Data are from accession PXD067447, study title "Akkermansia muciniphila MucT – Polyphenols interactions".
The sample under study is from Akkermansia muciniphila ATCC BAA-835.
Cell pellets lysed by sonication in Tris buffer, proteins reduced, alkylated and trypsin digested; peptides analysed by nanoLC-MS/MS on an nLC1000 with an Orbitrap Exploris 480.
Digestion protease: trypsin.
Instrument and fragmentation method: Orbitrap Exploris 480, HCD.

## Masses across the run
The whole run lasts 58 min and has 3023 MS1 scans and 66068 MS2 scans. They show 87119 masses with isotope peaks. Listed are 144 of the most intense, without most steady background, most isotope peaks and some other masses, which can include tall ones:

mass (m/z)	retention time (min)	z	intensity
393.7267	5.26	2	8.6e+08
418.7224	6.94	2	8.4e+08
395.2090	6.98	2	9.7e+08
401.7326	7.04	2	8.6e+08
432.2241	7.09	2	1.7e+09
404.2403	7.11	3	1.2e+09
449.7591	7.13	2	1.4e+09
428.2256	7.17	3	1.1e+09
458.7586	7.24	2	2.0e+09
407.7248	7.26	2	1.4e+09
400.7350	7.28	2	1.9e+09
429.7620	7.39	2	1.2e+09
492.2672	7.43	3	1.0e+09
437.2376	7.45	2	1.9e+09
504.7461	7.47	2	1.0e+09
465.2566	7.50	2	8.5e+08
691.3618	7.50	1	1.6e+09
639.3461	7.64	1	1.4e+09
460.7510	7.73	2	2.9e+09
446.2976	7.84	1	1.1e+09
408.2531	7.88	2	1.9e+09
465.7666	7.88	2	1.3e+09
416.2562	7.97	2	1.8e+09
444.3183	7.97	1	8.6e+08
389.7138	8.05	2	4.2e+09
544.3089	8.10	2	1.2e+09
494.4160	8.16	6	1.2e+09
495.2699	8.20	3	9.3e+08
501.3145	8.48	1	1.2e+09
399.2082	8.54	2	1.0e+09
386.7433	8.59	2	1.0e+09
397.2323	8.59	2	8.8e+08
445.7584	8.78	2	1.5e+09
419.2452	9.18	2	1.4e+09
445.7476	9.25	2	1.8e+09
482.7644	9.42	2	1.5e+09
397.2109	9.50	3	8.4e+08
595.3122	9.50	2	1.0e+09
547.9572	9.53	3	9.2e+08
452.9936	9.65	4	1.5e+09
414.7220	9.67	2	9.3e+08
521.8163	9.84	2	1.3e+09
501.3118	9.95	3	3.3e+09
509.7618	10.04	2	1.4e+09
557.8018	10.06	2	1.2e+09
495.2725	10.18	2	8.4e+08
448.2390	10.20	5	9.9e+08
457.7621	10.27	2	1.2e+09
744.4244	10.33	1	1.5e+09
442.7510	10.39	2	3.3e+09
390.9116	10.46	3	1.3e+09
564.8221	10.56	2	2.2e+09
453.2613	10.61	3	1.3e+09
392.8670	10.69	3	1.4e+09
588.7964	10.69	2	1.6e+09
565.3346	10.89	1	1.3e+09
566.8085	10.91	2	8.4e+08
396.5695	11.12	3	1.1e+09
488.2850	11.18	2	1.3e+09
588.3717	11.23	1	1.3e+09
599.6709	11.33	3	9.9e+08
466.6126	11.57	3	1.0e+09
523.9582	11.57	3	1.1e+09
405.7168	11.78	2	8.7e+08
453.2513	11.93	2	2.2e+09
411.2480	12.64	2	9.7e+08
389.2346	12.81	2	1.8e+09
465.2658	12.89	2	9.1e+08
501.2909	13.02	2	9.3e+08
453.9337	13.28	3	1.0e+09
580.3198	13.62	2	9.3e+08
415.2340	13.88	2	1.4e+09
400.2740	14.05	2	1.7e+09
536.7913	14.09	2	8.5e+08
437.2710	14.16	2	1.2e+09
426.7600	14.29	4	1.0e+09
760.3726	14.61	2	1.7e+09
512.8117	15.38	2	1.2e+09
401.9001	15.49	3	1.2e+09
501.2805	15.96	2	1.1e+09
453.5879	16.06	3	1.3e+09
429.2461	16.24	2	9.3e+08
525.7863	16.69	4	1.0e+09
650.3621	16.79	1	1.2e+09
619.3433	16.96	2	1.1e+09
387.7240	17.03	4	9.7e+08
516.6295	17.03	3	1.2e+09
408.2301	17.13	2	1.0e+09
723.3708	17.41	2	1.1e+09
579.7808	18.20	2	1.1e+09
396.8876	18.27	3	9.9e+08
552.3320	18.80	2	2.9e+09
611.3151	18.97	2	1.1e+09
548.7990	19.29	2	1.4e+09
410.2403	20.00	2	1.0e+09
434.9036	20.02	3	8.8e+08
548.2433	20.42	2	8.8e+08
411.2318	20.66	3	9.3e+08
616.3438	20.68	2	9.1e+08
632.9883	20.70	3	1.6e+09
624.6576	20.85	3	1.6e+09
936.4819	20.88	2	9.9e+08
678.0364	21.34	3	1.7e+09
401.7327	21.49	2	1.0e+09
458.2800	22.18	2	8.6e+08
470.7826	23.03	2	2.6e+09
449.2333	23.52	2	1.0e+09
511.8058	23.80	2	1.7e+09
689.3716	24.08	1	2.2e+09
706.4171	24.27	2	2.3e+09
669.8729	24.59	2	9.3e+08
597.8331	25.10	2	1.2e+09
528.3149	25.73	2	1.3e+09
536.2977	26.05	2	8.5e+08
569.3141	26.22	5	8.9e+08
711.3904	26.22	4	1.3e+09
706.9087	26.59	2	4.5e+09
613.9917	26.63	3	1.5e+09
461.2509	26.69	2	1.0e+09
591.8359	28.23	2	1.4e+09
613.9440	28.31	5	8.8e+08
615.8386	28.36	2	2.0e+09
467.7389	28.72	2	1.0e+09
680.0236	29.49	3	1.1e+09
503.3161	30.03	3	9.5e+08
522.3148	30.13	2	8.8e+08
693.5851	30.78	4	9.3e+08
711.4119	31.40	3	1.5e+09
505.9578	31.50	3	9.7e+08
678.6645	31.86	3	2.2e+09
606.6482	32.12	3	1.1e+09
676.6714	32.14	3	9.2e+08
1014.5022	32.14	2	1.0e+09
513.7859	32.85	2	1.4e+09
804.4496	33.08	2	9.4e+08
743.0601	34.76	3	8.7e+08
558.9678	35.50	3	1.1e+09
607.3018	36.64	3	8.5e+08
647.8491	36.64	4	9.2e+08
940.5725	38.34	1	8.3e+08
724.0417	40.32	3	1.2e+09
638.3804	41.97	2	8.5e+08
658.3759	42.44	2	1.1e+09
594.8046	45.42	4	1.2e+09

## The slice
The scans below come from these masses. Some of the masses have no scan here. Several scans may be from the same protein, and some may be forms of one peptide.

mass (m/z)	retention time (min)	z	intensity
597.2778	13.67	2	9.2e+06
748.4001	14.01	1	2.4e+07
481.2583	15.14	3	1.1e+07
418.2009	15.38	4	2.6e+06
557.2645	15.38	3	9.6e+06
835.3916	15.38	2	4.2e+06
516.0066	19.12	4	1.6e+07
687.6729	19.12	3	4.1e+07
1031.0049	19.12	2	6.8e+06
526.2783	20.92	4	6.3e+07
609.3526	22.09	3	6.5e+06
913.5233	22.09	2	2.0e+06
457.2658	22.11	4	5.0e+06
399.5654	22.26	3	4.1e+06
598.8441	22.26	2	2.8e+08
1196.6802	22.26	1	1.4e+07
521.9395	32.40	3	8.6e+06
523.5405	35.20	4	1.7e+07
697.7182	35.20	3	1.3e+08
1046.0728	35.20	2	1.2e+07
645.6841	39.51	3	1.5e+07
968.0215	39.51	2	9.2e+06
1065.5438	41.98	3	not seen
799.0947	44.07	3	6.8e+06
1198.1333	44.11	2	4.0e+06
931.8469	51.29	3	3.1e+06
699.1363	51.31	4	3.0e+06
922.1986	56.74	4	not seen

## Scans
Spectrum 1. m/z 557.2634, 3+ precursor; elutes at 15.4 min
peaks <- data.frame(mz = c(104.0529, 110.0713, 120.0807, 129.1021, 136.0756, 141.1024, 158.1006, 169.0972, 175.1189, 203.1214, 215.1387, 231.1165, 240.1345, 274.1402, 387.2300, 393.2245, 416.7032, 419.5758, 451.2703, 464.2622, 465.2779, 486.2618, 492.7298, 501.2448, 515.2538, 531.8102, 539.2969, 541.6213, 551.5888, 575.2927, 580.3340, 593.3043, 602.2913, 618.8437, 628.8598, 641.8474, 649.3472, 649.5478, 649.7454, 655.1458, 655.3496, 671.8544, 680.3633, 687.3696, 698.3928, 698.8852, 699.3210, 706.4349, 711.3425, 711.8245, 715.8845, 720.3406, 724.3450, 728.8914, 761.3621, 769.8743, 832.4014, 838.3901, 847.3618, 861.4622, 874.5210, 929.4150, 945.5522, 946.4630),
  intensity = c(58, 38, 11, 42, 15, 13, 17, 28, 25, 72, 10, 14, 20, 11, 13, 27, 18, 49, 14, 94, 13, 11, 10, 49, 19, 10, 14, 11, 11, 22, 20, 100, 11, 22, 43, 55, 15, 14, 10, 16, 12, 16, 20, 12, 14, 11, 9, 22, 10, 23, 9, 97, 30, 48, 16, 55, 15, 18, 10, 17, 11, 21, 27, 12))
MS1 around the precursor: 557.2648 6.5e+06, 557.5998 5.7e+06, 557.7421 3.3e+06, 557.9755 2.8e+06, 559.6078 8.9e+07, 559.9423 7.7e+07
Match: MVSRKDDNMEAFAR
How sure: confident, 99%
Also possible: n/a
Annotation: 104.05: imm M; 120.08: imm F; 175.12: y(1)+; 203.12: a(2)+; 231.12: b(2)+; 393.22: y(3)+; 416.70: b(7)++; 464.26: y(4)+; 551.59: precursor-NH3+++; 575.29: y(5)-H2O+; 593.30: y(5)+; 711.82: y(12)-NH3++; 720.34: y(12)++; 724.35: y(6)+; 761.36: y(13)-NH3++; 769.87: y(13)++; 832.40: b(7)+; 838.39: y(7)+; 929.42: b(8)-NH3+

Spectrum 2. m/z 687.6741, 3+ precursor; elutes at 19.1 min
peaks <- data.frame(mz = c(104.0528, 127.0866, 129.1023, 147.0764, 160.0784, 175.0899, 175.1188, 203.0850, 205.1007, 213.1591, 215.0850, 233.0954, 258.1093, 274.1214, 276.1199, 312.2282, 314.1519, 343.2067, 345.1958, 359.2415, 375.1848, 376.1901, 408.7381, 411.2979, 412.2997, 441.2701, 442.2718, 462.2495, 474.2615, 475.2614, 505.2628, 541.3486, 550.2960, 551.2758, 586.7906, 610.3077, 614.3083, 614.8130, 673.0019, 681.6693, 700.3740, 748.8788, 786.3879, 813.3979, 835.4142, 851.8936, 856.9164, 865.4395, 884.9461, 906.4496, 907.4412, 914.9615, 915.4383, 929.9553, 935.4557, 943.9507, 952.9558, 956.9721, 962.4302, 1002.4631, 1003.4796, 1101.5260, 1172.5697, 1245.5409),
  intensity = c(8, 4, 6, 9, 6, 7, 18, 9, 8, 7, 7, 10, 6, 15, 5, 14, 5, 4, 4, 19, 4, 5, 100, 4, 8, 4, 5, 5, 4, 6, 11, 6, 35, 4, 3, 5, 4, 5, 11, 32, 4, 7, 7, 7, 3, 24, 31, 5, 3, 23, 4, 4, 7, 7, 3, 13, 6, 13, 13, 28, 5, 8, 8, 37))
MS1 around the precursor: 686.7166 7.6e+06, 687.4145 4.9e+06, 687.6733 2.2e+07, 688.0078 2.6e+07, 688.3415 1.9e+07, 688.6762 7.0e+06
Match: MTVSEEREPADVSRDLAR
How sure: fairly confident, 90%
Also possible: n/a
Annotation: 104.05: imm M; 175.12: y(1)+; 205.10: a(2)+; 215.09: b(2)-H2O+; 233.10: b(2)+; 314.15: b(3)-H2O+; 343.21: int VSR; 359.24: y(3)+; 408.74: y(7)++; 550.30: y(10)++; 610.31: y(16)+++; 614.81: y(11)++; 681.67: precursor-H2O+++; 700.37: y(6)-NH3+; 748.88: y(13)-NH3++; 813.40: y(14)-NH3++; 851.89: b(15)++; 856.92: y(15)-NH3++; 906.45: y(16)-NH3++; 914.96: y(16)++; 943.95: b(17)++; 956.97: y(17)-NH3++; 962.43: b(8)+; 1245.54: b(11)+
Probably mixed in: AMAVSETAWGSHK (2+), giving 203.09: b(2)+; 274.12: b(3)+; 614.31: y(5)+; 786.39: y(7)+; 915.44: y(8)+; 1002.46: y(9)+; 1101.53: y(10)+; 1172.57: y(11)+

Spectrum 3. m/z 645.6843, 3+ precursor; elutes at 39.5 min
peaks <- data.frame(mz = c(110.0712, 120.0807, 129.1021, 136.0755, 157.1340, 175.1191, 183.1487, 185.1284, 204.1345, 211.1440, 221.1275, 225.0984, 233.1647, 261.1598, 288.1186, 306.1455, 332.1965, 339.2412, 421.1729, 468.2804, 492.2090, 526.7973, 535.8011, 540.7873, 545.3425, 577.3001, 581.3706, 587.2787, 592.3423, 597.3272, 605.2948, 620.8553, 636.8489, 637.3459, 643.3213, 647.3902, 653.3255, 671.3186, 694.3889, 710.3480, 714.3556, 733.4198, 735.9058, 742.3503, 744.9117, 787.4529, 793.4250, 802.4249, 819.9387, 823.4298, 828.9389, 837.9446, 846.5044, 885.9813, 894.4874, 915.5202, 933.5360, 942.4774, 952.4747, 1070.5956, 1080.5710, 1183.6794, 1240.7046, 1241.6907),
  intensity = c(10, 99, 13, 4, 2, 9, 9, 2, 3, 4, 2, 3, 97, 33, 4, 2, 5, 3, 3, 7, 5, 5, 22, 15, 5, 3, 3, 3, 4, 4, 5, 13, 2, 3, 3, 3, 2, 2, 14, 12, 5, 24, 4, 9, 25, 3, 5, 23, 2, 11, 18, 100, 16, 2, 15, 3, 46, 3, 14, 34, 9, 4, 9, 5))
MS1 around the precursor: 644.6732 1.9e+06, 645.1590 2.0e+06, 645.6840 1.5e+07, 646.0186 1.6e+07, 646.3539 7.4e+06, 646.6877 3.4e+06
Match: FLADTFGLHSLSTGSLLR
How sure: confident, 99%
Also possible: n/a
Annotation: 110.07: imm H; 120.08: imm F; 157.13: int LA-CO; 175.12: y(1)+; 185.13: int LA; 225.10: int HS; 233.16: a(2)+; 261.16: b(2)+; 288.12: int ADT; 306.15: int TFG; 332.20: b(3)+; 421.17: int DTFG; 526.80: y(10)-H2O++; 535.80: y(10)++; 545.34: y(5)+; 592.34: y(11)++; 620.86: y(12)++; 694.39: y(13)++; 733.42: y(7)+; 735.91: y(14)-H2O++; 744.91: y(14)++; 793.43: y(15)-H2O++; 802.42: y(15)++; 828.94: y(16)-H2O++; 837.94: y(16)++; 846.50: y(8)+; 885.98: y(17)-NH3++; 894.49: y(17)++; 915.52: y(9)-H2O+; 933.54: y(9)+; 1070.60: y(10)+; 1183.68: y(11)+; 1240.70: y(12)+

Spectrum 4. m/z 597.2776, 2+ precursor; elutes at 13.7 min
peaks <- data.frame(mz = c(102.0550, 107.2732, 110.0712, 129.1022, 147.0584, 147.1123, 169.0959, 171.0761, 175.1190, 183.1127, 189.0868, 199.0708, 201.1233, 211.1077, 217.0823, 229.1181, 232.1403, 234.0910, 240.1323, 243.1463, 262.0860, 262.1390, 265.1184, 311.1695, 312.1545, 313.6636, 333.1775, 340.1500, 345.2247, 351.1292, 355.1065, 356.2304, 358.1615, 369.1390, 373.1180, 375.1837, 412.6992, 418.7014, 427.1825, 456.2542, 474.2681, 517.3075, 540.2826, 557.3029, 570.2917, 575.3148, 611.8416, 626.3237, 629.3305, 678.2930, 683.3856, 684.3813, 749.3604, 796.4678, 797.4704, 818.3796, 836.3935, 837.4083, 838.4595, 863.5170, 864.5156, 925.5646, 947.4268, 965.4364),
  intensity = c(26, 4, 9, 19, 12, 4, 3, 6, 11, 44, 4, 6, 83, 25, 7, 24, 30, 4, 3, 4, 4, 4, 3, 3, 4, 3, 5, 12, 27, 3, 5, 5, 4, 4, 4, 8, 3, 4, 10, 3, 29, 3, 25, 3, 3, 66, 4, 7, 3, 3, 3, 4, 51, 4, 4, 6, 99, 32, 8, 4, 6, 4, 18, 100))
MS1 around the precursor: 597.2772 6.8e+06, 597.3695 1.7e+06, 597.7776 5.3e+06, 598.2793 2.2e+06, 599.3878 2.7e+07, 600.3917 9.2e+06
Match: EVESC[Propionamide]TELGR
How sure: fairly confident, 90%
Also possible: n/a
Annotation: 102.06: a(1)+; 175.12: y(1)+; 189.09: int ES-CO; 199.07: int ES-H2O; 201.12: a(2)+; 211.11: b(2)-H2O+; 217.08: int ES; 229.12: b(2)+; 232.14: y(2)+; 234.09: int SC[Propionamide]-CO; 262.09: int SC[Propionamide]; 340.15: b(3)-H2O+; 345.22: y(3)+; 358.16: b(3)+; 375.18: y(6)++; 418.70: y(7)++; 427.18: b(4)-H2O+; 456.25: y(4)-H2O+; 474.27: y(4)+; 557.30: y(5)-H2O+; 575.31: y(5)+; 749.36: y(6)+; 818.38: y(7)-H2O+; 836.39: y(7)+; 947.43: y(8)-H2O+; 965.44: y(8)+

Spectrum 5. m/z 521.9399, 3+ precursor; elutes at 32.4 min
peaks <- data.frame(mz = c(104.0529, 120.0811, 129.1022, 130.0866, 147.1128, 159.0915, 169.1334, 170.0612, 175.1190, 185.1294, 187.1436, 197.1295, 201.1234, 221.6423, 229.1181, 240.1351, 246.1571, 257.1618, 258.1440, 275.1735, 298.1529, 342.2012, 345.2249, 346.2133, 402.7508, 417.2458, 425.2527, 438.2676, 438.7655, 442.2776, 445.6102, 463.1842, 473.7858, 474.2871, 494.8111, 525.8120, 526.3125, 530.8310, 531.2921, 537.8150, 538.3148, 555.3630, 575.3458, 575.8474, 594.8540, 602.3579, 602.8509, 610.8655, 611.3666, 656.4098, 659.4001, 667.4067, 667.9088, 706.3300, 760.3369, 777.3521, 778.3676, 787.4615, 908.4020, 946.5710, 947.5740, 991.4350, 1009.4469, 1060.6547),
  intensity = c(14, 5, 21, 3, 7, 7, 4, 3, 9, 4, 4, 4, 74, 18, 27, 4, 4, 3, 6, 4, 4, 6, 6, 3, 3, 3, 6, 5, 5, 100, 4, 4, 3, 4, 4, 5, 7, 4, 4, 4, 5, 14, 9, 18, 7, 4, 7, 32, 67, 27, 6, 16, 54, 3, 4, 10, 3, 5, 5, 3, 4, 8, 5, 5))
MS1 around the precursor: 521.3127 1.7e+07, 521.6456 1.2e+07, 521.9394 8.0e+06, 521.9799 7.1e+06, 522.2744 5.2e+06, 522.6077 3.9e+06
Match: WKDFEAMTLPVAR
How sure: confident, 99%
Also possible: n/a
Annotation: 104.05: imm M; 120.08: imm F; 159.09: imm W; 175.12: y(1)+; 221.64: y(4)++; 246.16: y(2)+; 298.15: b(2)-NH3+; 345.22: y(3)+; 425.25: y(4)-NH3+; 442.28: y(4)+; 463.18: int DFEA; 555.36: y(5)+; 656.41: y(6)+; 760.34: b(6)-NH3+; 777.35: b(6)+; 908.40: b(7)+; 991.44: b(8)-H2O+; 1009.45: b(8)+

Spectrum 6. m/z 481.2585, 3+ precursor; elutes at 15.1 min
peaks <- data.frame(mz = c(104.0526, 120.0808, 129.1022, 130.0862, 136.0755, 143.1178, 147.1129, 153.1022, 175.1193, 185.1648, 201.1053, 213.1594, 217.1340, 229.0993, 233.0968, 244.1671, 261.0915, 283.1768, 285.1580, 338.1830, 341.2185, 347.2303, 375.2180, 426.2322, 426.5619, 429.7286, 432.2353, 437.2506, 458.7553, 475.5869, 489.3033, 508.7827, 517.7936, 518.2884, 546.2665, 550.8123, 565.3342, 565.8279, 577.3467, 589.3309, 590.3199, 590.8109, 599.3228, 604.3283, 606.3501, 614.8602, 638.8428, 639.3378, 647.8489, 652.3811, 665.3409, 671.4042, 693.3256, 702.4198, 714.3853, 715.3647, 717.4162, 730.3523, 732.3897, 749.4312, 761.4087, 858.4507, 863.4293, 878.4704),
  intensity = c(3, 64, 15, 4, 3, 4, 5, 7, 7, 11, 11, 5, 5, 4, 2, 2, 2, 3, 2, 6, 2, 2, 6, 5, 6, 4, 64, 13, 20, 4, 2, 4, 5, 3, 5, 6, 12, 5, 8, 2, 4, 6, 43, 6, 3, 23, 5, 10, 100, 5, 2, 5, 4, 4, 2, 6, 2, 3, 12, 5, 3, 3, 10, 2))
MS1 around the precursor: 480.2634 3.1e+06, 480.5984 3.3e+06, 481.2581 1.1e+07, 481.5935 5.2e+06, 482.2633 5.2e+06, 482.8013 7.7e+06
Match: FPYREPSKVYR
How sure: confident, 99%
Also possible: n/a
Annotation: 120.08: imm F; 136.08: imm Y; 175.12: y(1)+; 217.13: a(2)+; 283.18: y(4)++; 338.18: y(2)+; 375.22: y(6)++; 432.24: y(10)+++; 437.25: y(3)+; 475.59: precursor-NH3+++; 508.78: y(8)-H2O++; 517.79: y(8)++; 546.27: int PYRE; 590.32: y(9)-H2O++; 590.81: y(9)-NH3++; 599.32: y(9)++; 638.84: y(10)-H2O++; 639.34: y(10)-NH3++; 647.85: y(10)++; 652.38: y(5)+; 730.35: int PYREPS; 749.43: y(6)+; 878.47: y(7)+

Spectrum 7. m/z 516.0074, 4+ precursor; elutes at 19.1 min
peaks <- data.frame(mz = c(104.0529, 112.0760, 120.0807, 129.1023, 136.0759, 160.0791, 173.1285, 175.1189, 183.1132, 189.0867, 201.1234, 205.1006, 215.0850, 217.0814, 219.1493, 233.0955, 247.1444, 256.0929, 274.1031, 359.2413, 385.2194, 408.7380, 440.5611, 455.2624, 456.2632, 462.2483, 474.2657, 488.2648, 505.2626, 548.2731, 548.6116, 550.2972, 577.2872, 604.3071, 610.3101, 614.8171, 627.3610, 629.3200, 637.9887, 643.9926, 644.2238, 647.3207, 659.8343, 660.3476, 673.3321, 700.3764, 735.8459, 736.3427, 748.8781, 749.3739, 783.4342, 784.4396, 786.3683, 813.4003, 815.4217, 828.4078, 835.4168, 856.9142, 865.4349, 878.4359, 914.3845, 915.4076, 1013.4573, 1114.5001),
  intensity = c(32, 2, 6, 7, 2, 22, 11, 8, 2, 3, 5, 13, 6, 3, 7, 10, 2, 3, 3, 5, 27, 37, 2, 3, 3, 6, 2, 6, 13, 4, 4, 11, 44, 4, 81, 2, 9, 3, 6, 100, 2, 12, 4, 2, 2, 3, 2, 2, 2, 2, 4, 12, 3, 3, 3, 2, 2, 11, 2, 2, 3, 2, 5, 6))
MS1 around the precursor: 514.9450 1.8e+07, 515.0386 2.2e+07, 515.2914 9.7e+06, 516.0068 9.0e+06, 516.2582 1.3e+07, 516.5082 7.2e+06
The same neutral mass as scan 2, at another charge and at about the same time. The peaks in common include scan 2's b(2)+, y(1)+, y(3)+, y(7)++, y(10)++, y(11)++ and y(16)+++.
Match: MTVSEEREPADVSRDLAR
How sure: confident, 99%
Also possible: n/a
Annotation: 104.05: imm M; 173.13: int TV-CO; 175.12: y(1)+; 183.11: int TV-H2O; 189.09: int SE-CO; 201.12: int TV; 205.10: a(2)+; 215.09: b(2)-H2O+; 217.08: int SE; 233.10: b(2)+; 359.24: y(3)+; 385.22: int RDL; 408.74: y(7)++; 462.25: y(12)+++; 474.27: y(4)+; 505.26: y(13)+++; 548.27: y(14)+++; 548.61: y(14)+++ isotope; 550.30: y(10)++; 577.29: y(15)+++; 610.31: y(16)+++; 614.82: y(11)++; 643.99: y(17)+++; 700.38: y(6)-NH3+; 748.88: y(13)-NH3++; 749.37: y(13)-NH3++ isotope; 813.40: y(14)-NH3++; 856.91: y(15)-NH3++; 865.43: y(15)++

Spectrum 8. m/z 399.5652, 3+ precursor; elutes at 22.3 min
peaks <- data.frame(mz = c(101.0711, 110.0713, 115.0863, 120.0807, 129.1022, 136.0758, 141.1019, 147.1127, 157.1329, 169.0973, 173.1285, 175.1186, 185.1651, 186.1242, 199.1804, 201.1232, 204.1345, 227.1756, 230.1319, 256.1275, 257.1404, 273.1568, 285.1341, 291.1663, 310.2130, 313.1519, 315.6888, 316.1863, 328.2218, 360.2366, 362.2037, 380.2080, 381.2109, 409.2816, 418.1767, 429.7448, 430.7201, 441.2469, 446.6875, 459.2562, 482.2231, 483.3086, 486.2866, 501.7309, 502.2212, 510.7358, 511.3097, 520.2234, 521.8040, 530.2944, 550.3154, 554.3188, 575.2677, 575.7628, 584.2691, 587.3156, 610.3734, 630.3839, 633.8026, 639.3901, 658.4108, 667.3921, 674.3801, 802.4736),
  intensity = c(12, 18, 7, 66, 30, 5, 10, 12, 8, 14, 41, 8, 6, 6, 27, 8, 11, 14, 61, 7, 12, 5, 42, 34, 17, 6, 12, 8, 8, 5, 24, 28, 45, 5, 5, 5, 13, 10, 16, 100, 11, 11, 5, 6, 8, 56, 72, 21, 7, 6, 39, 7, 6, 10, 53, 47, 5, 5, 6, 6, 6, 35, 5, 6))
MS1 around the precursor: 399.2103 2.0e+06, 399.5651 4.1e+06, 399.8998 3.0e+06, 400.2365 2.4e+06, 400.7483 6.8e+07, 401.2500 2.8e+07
Match: HFILVGAPASGK
How sure: confident, 99%
Also possible: n/a
Annotation: 110.07: imm H; 120.08: imm F; 129.10: y(1)-H2O+; 141.10: int AP-CO; 147.11: y(1)+; 169.10: int AP; 186.12: y(2)-H2O+; 199.18: int IL-CO; 204.13: y(2)+; 227.18: int IL; 230.13: y(5)++; 256.13: int PAS; 257.14: a(2)+; 273.16: y(3)-H2O+; 285.13: b(2)+; 291.17: y(3)+; 313.15: int PASG; 362.20: y(4)+; 380.21: b(3)-H2O+; 441.25: y(5)-H2O+; 459.26: y(5)+; 521.80: y(11)-NH3++; 530.29: y(6)+; 587.32: y(7)+; 610.37: b(5)+; 667.39: b(6)+

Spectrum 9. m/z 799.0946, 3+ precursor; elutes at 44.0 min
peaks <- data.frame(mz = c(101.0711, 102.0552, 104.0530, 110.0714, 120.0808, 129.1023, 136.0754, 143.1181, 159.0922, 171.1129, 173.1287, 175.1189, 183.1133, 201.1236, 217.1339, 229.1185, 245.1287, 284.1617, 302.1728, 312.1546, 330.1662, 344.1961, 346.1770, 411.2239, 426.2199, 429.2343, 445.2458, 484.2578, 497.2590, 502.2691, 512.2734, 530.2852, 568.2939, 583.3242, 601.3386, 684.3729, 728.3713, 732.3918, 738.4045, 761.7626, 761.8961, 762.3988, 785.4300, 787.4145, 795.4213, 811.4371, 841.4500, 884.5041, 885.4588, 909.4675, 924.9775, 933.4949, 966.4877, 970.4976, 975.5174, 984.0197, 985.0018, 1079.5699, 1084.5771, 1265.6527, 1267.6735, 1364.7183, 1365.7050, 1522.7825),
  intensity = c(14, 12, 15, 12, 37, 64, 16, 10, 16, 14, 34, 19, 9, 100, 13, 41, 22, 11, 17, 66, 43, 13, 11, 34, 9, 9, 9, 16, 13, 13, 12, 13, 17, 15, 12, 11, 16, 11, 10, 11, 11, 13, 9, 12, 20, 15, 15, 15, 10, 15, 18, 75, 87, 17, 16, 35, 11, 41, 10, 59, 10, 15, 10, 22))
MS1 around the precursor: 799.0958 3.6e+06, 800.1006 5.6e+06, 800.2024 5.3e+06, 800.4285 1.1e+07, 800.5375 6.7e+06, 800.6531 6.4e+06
Match: DLTVTPFVGTVWLGNGGLAANHR
How sure: confident, 99%
Also possible: n/a
Annotation: 110.07: imm H; 120.08: imm F; 143.12: int LG-CO; 159.09: imm W; 171.11: int LG; 175.12: y(1)+; 201.12: a(2)+; 217.13: int PF-CO; 229.12: b(2)+; 245.13: int PF; 302.17: a(3)+; 312.15: b(3)-H2O+; 330.17: b(3)+; 344.20: int PFV; 346.18: int TPF; 411.22: b(4)-H2O+; 426.22: y(3)+; 429.23: b(4)+; 445.25: int VTPF; 497.26: y(4)+; 502.27: int PFVGT; 512.27: b(5)-H2O+; 530.29: b(5)+; 568.29: y(5)+; 601.34: int PFVGTV; 738.40: y(7)+; 761.90: y(15)++; 762.40: y(15)++ isotope; 795.42: y(8)+; 811.44: y(16)++; 909.47: y(9)+; 924.98: y(18)-NH3++; 933.49: y(18)++; 966.49: y(10)+; 984.02: y(19)++; 1079.57: y(11)+; 1265.65: y(12)+; 1364.72: y(13)+; 1522.78: y(15)+

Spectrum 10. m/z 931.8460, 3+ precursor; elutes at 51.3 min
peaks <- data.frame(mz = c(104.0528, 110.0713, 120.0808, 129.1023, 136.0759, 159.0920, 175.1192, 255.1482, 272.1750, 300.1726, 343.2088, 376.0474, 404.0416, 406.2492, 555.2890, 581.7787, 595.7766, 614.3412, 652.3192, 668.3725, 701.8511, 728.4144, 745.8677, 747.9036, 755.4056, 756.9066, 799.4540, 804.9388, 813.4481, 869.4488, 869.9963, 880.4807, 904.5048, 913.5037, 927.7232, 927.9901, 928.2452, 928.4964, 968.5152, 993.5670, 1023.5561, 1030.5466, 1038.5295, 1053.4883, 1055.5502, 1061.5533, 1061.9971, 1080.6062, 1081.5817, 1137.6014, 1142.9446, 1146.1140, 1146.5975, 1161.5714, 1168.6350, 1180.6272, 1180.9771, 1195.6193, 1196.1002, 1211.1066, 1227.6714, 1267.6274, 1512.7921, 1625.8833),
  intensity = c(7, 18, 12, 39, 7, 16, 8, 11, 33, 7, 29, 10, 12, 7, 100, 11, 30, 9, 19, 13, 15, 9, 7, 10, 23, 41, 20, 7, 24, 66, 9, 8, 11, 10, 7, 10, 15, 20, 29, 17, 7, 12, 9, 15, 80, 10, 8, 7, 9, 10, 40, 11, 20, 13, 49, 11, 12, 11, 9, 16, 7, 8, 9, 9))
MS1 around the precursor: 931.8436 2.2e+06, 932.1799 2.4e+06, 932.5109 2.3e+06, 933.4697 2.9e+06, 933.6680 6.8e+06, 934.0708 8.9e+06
Match: SKIELHTAISFLDGILSVNSIPDAPR
How sure: fairly confident, 95%
Also possible: n/a
Annotation: 110.07: imm H; 120.08: imm F; 175.12: y(1)+; 255.15: y(2)-NH3+; 272.18: y(2)+; 343.21: y(3)+; 555.29: y(5)+; 614.34: b(11)++; 668.37: y(6)+; 747.90: b(14)-H2O++; 755.41: y(7)+; 756.91: b(14)++; 804.94: b(15)-NH3++; 813.45: b(15)++; 869.45: y(8)+; 870.00: b(16)++; 880.48: b(8)+; 904.50: b(17)-H2O++; 913.50: b(17)++; 968.52: y(9)+; 993.57: b(9)+; 1038.53: y(10)-NH3+; 1055.55: y(10)+; 1080.61: b(10)+; 1168.64: y(11)+; 1227.67: b(11)+; 1512.79: b(14)+; 1625.88: b(15)+

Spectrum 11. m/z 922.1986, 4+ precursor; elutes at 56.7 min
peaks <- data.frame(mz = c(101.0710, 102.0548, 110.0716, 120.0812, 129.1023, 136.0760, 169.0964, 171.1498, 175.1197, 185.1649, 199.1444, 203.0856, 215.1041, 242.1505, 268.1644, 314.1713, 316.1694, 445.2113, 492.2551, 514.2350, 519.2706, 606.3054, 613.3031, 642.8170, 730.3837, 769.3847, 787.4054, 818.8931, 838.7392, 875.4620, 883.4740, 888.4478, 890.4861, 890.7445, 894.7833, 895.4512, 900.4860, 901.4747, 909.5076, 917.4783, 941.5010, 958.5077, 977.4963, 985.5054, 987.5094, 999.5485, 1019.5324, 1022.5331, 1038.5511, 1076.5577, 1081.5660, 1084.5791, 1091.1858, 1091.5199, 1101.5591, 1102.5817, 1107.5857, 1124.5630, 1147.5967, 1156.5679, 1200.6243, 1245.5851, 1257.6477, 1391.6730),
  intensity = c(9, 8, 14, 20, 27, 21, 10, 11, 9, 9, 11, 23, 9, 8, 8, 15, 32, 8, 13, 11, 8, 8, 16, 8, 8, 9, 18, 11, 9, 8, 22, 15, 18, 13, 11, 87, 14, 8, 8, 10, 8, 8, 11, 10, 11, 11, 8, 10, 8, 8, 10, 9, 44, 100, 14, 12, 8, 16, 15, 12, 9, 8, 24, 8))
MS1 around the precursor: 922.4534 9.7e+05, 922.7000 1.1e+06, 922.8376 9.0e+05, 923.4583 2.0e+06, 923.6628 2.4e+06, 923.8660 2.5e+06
Match: AMLVPDEIVNDMVRGWLSEMDHGAWLLDGYPR
How sure: fairly confident, 90%
Also possible: n/a
Annotation: 102.05: imm E; 110.07: imm H; 136.08: imm Y; 175.12: y(1)+; 203.09: b(2)+; 316.17: b(3)+; 492.26: y(4)+; 1019.53: y(8)+; 1091.19: y(28)+++; 1091.52: y(28)+++ isotope; 1147.60: y(10)+

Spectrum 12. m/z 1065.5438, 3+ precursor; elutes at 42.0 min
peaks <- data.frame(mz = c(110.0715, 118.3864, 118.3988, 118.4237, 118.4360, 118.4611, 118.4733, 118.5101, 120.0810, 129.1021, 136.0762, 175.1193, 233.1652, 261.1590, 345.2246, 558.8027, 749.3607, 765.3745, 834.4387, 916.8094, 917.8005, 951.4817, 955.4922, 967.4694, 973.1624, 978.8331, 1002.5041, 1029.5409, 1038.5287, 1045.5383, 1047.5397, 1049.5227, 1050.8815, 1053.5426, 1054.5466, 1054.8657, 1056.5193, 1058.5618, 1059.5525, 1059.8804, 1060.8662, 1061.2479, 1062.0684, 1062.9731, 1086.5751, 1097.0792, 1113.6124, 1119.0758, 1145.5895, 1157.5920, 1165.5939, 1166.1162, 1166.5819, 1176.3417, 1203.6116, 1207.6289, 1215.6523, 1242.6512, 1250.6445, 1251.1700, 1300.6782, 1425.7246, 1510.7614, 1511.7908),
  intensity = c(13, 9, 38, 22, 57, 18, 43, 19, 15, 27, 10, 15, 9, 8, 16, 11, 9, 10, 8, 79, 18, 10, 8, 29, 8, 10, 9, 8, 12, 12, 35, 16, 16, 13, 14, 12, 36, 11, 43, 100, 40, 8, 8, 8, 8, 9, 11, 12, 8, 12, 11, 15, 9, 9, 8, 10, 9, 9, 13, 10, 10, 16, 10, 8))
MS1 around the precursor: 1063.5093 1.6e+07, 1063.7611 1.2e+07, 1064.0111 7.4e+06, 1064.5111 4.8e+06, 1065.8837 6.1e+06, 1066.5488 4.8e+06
Relative to scan 3, this peptide measures about 1259.58 Da heavier. The peaks in common include scan 3's b(2)+ and y(1)+. Shifted by that mass, divided by the ion's charge: that scan's y(10)++ to 1165.59 (y(21)++ here), y(12)++ to 1250.64 (y(23)++ here).
Match: FLADTFGLHSLSTGSLLRREVESCTELGR
How sure: fairly confident, 90%
Also possible: n/a
Annotation: 110.07: imm H; 120.08: imm F; 175.12: y(1)+; 233.17: a(2)+; 261.16: b(2)+; 345.22: y(3)+; 978.83: y(27)+++; 1002.50: b(9)+; 1053.54: y(19)++; 1059.55: precursor-H2O+++; 1059.88: precursor-NH3+++; 1097.08: y(20)++; 1165.59: y(21)++; 1215.65: b(22)++; 1250.64: y(23)++; 1425.72: b(26)++; 1510.76: b(28)++

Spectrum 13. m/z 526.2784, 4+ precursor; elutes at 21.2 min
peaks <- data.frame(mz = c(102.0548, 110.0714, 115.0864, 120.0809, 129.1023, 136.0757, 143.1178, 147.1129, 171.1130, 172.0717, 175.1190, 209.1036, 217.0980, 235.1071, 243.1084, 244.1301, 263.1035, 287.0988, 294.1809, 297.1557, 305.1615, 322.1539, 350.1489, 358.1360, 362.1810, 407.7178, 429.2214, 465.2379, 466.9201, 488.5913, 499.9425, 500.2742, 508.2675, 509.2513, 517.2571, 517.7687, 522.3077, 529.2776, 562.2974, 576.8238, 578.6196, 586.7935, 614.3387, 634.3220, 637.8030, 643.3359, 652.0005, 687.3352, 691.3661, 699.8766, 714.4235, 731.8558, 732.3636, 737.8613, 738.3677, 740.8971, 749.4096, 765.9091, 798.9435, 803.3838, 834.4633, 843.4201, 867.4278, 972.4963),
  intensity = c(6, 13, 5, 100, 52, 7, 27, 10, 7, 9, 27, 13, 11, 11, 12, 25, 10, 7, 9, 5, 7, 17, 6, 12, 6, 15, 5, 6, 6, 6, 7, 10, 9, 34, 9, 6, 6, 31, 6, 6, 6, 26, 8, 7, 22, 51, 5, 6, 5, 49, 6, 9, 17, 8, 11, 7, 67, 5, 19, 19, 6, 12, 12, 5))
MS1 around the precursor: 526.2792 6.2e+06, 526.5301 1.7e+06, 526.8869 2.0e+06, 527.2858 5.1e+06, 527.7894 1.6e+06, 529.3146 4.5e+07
Match: GLVVKMTVSEEREPADVSR
How sure: fairly confident, 90%
Also possible: FDGNAVVIIDKDNNPRGTR as its M+1 isotope - doubtful, 5%
More than one sequence is compatible with the scan.
Annotation (best match): 102.05: imm E; 143.12: a(2)+; 171.11: b(2)+; 175.12: y(1)+; 465.24: y(8)++; 529.28: y(5)-H2O+; 578.62: y(15)+++; 637.80: y(11)++; 643.34: b(18)+++; 687.34: y(12)++; 737.86: y(13)++; 738.37: y(13)++ isotope; 803.38: y(14)++; 867.43: y(15)++

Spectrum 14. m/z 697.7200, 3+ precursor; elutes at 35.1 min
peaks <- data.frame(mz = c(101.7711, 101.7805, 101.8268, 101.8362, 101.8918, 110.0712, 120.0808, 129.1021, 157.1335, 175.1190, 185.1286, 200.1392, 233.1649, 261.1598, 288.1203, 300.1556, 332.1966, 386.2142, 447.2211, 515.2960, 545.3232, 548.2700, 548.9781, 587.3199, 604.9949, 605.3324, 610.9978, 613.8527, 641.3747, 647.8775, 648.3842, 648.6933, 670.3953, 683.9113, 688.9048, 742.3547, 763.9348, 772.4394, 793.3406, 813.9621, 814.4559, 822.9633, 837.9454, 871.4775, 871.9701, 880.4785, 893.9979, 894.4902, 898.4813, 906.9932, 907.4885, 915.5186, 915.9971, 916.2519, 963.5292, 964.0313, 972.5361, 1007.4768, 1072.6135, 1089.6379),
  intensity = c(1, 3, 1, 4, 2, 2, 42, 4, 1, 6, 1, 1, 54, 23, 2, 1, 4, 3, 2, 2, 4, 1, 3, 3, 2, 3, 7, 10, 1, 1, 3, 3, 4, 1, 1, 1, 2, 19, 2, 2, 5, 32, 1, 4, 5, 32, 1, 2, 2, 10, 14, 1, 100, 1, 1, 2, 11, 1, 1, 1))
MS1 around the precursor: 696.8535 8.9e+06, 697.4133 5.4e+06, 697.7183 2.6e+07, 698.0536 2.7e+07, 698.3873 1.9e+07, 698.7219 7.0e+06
Against scan 3, the neutral mass is about 156.11 Da heavier. The peaks in common include scan 3's b(2)+, b(3)+ and y(1)+. Shifted by that mass, divided by the ion's charge: scan 3's y(9)+ to 1089.64 (y(10)+ here), y(10)++ to 613.85 (y(11)++ here), y(11)++ to 670.40 (y(12)++ here), y(13)++ to 772.44 (y(14)++ here), y(14)++ to 822.96 (y(15)++ here).
Match: FLADTFGLHSLSTGSLLRR
How sure: confident, 99%
Also possible: n/a
Annotation: 110.07: imm H; 120.08: imm F; 157.13: int LA-CO; 175.12: y(1)+; 185.13: int LA; 233.16: a(2)+; 261.16: b(2)+; 288.12: int ADT; 300.16: int LAD; 332.20: b(3)+; 447.22: b(4)+; 545.32: y(10)++; 548.27: b(5)+; 587.32: y(16)+++; 611.00: y(17)+++; 613.85: y(11)++; 648.69: y(18)+++; 670.40: y(12)++; 772.44: y(14)++; 813.96: y(15)-H2O++; 814.46: y(15)-NH3++; 822.96: y(15)++; 871.48: y(16)-H2O++; 880.48: y(16)++; 906.99: y(17)-H2O++; 907.49: y(17)-NH3++; 916.00: y(17)++; 963.53: y(18)-H2O++; 964.03: y(18)-NH3++; 972.54: y(18)++; 1072.61: y(10)-NH3+; 1089.64: y(10)+

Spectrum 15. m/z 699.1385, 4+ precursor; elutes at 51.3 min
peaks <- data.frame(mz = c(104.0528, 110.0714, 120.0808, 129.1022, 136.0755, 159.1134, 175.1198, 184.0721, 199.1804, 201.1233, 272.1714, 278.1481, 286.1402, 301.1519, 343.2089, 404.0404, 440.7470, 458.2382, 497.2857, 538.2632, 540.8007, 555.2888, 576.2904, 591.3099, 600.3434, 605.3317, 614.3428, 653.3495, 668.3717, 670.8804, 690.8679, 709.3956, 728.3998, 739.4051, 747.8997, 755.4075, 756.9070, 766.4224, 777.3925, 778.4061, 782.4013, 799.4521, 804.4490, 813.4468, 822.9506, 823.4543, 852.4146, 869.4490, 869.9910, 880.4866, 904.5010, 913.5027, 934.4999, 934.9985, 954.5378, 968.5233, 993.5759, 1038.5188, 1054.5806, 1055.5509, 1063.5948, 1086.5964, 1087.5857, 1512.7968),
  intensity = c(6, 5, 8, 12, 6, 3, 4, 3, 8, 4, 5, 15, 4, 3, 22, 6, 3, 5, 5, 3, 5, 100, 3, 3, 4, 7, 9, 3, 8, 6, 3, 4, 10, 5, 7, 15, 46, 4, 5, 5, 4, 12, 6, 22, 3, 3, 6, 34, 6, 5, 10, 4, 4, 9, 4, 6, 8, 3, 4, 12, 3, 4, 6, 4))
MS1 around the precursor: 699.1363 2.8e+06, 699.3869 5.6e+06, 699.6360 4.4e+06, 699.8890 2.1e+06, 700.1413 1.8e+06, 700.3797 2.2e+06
Same neutral mass as scan 10, at another charge and at about the same time. Recurring here: scan 10's y(2)+, y(3)+, y(5)+, y(6)+, y(7)+, y(8)+, y(9)+ and y(10)+.
Match: SKIELHTAISFLDGILSVNSIPDAPR
How sure: confident, 98%
Also possible: n/a
Annotation: 110.07: imm H; 120.08: imm F; 175.12: y(1)+; 201.12: int IS; 272.17: y(2)+; 278.15: y(5)++; 286.14: int LDG; 301.15: int SVN; 343.21: y(3)+; 440.75: b(8)++; 458.24: y(4)+; 497.29: b(9)++; 538.26: y(5)-NH3+; 540.80: b(10)++; 555.29: y(5)+; 605.33: b(11)-H2O++; 614.34: b(11)++; 668.37: y(6)+; 670.88: b(12)++; 709.40: b(20)+++; 728.40: b(13)++; 747.90: b(14)-H2O++; 755.41: y(7)+; 756.91: b(14)++; 804.45: b(15)-H2O++; 813.45: b(15)++; 852.41: y(8)-NH3+; 869.45: y(8)+; 869.99: b(16)++; 880.49: b(8)+; 904.50: b(17)-H2O++; 913.50: b(17)++; 954.54: b(18)-NH3++; 968.52: y(9)+; 993.58: b(9)+; 1038.52: y(10)-NH3+; 1054.58: b(20)-H2O++; 1055.55: y(10)+; 1063.59: b(20)++; 1512.80: b(14)+

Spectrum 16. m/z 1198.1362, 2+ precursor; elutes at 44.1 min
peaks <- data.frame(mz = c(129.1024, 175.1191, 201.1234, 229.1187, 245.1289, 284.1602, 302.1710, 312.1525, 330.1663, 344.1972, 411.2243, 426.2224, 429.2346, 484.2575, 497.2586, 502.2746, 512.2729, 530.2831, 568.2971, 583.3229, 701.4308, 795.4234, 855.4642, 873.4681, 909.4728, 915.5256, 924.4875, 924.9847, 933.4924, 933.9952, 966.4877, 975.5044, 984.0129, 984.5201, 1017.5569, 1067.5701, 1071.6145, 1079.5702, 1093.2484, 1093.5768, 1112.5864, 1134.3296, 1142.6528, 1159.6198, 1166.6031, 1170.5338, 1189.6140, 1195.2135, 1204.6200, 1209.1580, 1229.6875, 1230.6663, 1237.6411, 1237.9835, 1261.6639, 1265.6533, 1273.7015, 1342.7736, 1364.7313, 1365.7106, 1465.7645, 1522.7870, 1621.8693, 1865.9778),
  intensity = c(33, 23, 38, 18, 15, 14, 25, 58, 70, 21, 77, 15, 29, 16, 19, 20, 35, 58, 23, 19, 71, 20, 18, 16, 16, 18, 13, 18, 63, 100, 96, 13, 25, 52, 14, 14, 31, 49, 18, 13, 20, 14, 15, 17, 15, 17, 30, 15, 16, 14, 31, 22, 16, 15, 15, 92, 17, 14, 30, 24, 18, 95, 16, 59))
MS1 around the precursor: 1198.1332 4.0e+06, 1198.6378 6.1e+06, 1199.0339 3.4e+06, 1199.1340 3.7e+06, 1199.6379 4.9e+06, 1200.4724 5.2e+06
The same neutral mass as scan 9, at another charge and at about the same time. The peaks in common include scan 9's y(9)+, y(10)+, y(11)+, y(12)+, y(13)+, y(15)+, y(18)++ and y(19)++.
Match: DLTVTPFVGTVWLGNGGLAANHR
How sure: confident, 99%
Also possible: n/a
Annotation: 175.12: y(1)+; 201.12: a(2)+; 229.12: b(2)+; 245.13: int PF; 302.17: a(3)+; 312.15: b(3)-H2O+; 330.17: b(3)+; 344.20: int PFV; 411.22: b(4)-H2O+; 426.22: y(3)+; 429.23: b(4)+; 497.26: y(4)+; 512.27: b(5)-H2O+; 530.28: b(5)+; 568.30: y(5)+; 795.42: y(8)+; 855.46: b(8)-H2O+; 873.47: b(8)+; 909.47: y(9)+; 924.49: y(18)-H2O++; 924.98: y(18)-NH3++; 933.49: y(18)++; 934.00: y(18)++ isotope; 966.49: y(10)+; 975.50: y(19)-NH3++; 984.01: y(19)++; 984.52: y(19)++ isotope; 1079.57: y(11)+; 1189.61: precursor-NH3++; 1265.65: y(12)+; 1364.73: y(13)+; 1465.76: y(14)+; 1522.79: y(15)+; 1621.87: y(16)+; 1865.98: y(18)+

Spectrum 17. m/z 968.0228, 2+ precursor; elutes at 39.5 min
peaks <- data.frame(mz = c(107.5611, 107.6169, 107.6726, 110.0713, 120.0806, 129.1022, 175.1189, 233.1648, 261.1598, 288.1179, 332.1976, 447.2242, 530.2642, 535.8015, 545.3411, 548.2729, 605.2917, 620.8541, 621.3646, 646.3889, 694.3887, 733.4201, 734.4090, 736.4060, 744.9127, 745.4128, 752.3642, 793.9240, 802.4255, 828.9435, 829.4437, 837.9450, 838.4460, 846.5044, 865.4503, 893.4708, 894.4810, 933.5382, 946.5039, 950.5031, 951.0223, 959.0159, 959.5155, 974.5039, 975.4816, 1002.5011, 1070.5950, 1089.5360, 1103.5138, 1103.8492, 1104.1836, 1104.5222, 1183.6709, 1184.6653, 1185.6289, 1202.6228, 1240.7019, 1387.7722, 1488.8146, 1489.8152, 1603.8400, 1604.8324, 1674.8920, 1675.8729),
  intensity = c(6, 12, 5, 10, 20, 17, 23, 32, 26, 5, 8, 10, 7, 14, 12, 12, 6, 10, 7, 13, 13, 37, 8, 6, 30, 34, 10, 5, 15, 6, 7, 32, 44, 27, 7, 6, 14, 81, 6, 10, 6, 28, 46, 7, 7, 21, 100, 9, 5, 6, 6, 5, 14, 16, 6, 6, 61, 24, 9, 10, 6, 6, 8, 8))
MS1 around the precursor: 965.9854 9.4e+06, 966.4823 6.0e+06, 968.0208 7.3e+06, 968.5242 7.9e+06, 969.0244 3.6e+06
Same neutral mass as scan 3, at another charge and at about the same time. The peaks in common include that scan's y(11)+, y(12)+, y(12)++, y(13)++, y(14)++, y(15)++, y(16)++ and y(17)++.
Match: FLADTFGLHSLSTGSLLR
How sure: confident, 99%
Also possible: n/a
Annotation: 110.07: imm H; 120.08: imm F; 175.12: y(1)+; 233.16: a(2)+; 261.16: b(2)+; 288.12: int ADT; 332.20: b(3)+; 447.22: b(4)+; 530.26: b(5)-H2O+; 535.80: y(10)++; 545.34: y(5)+; 548.27: b(5)+; 620.85: y(12)++; 646.39: y(6)+; 694.39: y(13)++; 733.42: y(7)+; 736.41: y(14)-NH3++; 744.91: y(14)++; 745.41: y(14)++ isotope; 752.36: b(7)+; 802.43: y(15)++; 828.94: y(16)-H2O++; 829.44: y(16)-H2O++ isotope; 837.95: y(16)++; 838.45: y(16)++ isotope; 846.50: y(8)+; 865.45: b(8)+; 894.48: y(17)++; 933.54: y(9)+; 959.02: precursor-H2O++; 959.52: precursor-NH3++; 974.50: a(9)+; 1002.50: b(9)+; 1070.60: y(10)+; 1089.54: b(10)+; 1183.67: y(11)+; 1184.67: y(11)+ isotope; 1202.62: b(11)+; 1240.70: y(12)+; 1387.77: y(13)+; 1488.81: y(14)+; 1489.82: y(14)+ isotope; 1603.84: y(15)+; 1604.83: y(15)+ isotope; 1674.89: y(16)+

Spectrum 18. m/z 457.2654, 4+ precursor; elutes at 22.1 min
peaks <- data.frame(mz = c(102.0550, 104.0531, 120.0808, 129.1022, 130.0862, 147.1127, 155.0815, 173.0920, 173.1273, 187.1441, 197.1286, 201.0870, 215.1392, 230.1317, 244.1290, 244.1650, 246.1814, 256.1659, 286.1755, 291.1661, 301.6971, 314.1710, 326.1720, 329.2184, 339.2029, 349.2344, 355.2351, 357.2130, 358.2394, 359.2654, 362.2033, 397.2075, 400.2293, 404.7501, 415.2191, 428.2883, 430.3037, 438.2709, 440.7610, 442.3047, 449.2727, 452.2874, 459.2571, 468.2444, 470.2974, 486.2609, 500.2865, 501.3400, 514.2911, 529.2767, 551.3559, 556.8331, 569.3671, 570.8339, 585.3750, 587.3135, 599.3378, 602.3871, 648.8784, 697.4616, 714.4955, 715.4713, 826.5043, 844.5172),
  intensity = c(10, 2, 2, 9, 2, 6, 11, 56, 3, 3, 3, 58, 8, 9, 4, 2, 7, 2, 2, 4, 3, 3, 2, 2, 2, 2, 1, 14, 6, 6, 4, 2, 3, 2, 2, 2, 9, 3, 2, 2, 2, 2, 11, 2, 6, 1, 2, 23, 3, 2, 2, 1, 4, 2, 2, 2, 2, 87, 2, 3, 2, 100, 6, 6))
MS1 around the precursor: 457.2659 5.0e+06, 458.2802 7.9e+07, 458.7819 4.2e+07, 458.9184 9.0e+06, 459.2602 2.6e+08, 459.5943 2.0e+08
Relative to scan 8, the neutral mass is about 629.36 Da heavier. The peaks in common include scan 8's y(1)+, y(3)+, y(4)+, y(5)+, y(5)++ and y(7)+.
Match: MKELKHFILVGAPASGK
How sure: confident, 99%
Also possible: n/a
Annotation: 102.06: imm E; 104.05: imm M; 120.08: imm F; 129.10: y(1)-H2O+; 130.09: y(1)-NH3+; 147.11: y(1)+; 173.09: y(4)-NH3++; 230.13: y(5)++; 291.17: y(3)+; 362.20: y(4)+; 459.26: y(5)+; 514.29: b(8)++; 570.83: b(9)++; 587.31: y(7)+; 648.88: b(11)++

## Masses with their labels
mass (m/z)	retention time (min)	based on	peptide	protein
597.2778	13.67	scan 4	EVESC[Propionamide]TELGR	adk
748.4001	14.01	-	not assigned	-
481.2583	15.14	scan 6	FPYREPSKVYR	Uncharacterized protein (B2UPN0)
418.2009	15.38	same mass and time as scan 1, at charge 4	MVSRKDDNMEAFAR	adk
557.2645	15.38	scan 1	MVSRKDDNMEAFAR	adk
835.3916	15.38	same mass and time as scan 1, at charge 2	MVSRKDDNMEAFAR	adk
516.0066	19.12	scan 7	MTVSEEREPADVSRDLAR	adk
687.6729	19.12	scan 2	MTVSEEREPADVSRDLAR	adk
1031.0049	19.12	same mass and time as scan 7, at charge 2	MTVSEEREPADVSRDLAR	adk
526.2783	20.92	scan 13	GLVVKMTVSEEREPADVSR	adk
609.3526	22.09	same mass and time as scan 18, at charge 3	MKELKHFILVGAPASGK	adk
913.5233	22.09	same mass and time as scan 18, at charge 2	MKELKHFILVGAPASGK	adk
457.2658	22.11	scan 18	MKELKHFILVGAPASGK	adk
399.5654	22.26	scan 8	HFILVGAPASGK	adk
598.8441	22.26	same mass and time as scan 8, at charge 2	HFILVGAPASGK	adk
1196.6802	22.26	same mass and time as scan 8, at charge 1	HFILVGAPASGK	adk
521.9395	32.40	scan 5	WKDFEAMTLPVAR	adk
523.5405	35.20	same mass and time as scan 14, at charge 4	FLADTFGLHSLSTGSLLRR	adk
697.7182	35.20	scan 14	FLADTFGLHSLSTGSLLRR	adk
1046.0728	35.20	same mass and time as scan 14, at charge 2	FLADTFGLHSLSTGSLLRR	adk
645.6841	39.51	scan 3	FLADTFGLHSLSTGSLLR	adk
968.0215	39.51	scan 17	FLADTFGLHSLSTGSLLR	adk
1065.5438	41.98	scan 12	FLADTFGLHSLSTGSLLRREVESCTELGR	adk
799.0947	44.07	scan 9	DLTVTPFVGTVWLGNGGLAANHR	Uncharacterized protein (B2UPN0)
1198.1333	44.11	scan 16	DLTVTPFVGTVWLGNGGLAANHR	Uncharacterized protein (B2UPN0)
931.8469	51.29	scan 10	SKIELHTAISFLDGILSVNSIPDAPR	GTP cyclohydrolase 1 type 2 homolog (B2UL65)
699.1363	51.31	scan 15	SKIELHTAISFLDGILSVNSIPDAPR	GTP cyclohydrolase 1 type 2 homolog (B2UL65)
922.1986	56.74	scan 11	AMLVPDEIVNDMVRGWLSEMDHGAWLLDGYPR	adk

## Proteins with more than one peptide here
- Scans 1, 2, 3, 4, 5, 7, 8, 11, 12, 13, 14, 17 and 18: 11 peptides of Adenylate kinase (adk, B2UQN1). These scans cover residues 1-17, 23-51, 60-91, 154-167, 169-181 and 187-209 of its 216 residues.
- Scans 6, 9 and 16: 2 peptides of Uncharacterized protein (Amuc_2099, B2UPN0). These scans cover residues 252-274 and 280-290 of its 304 residues.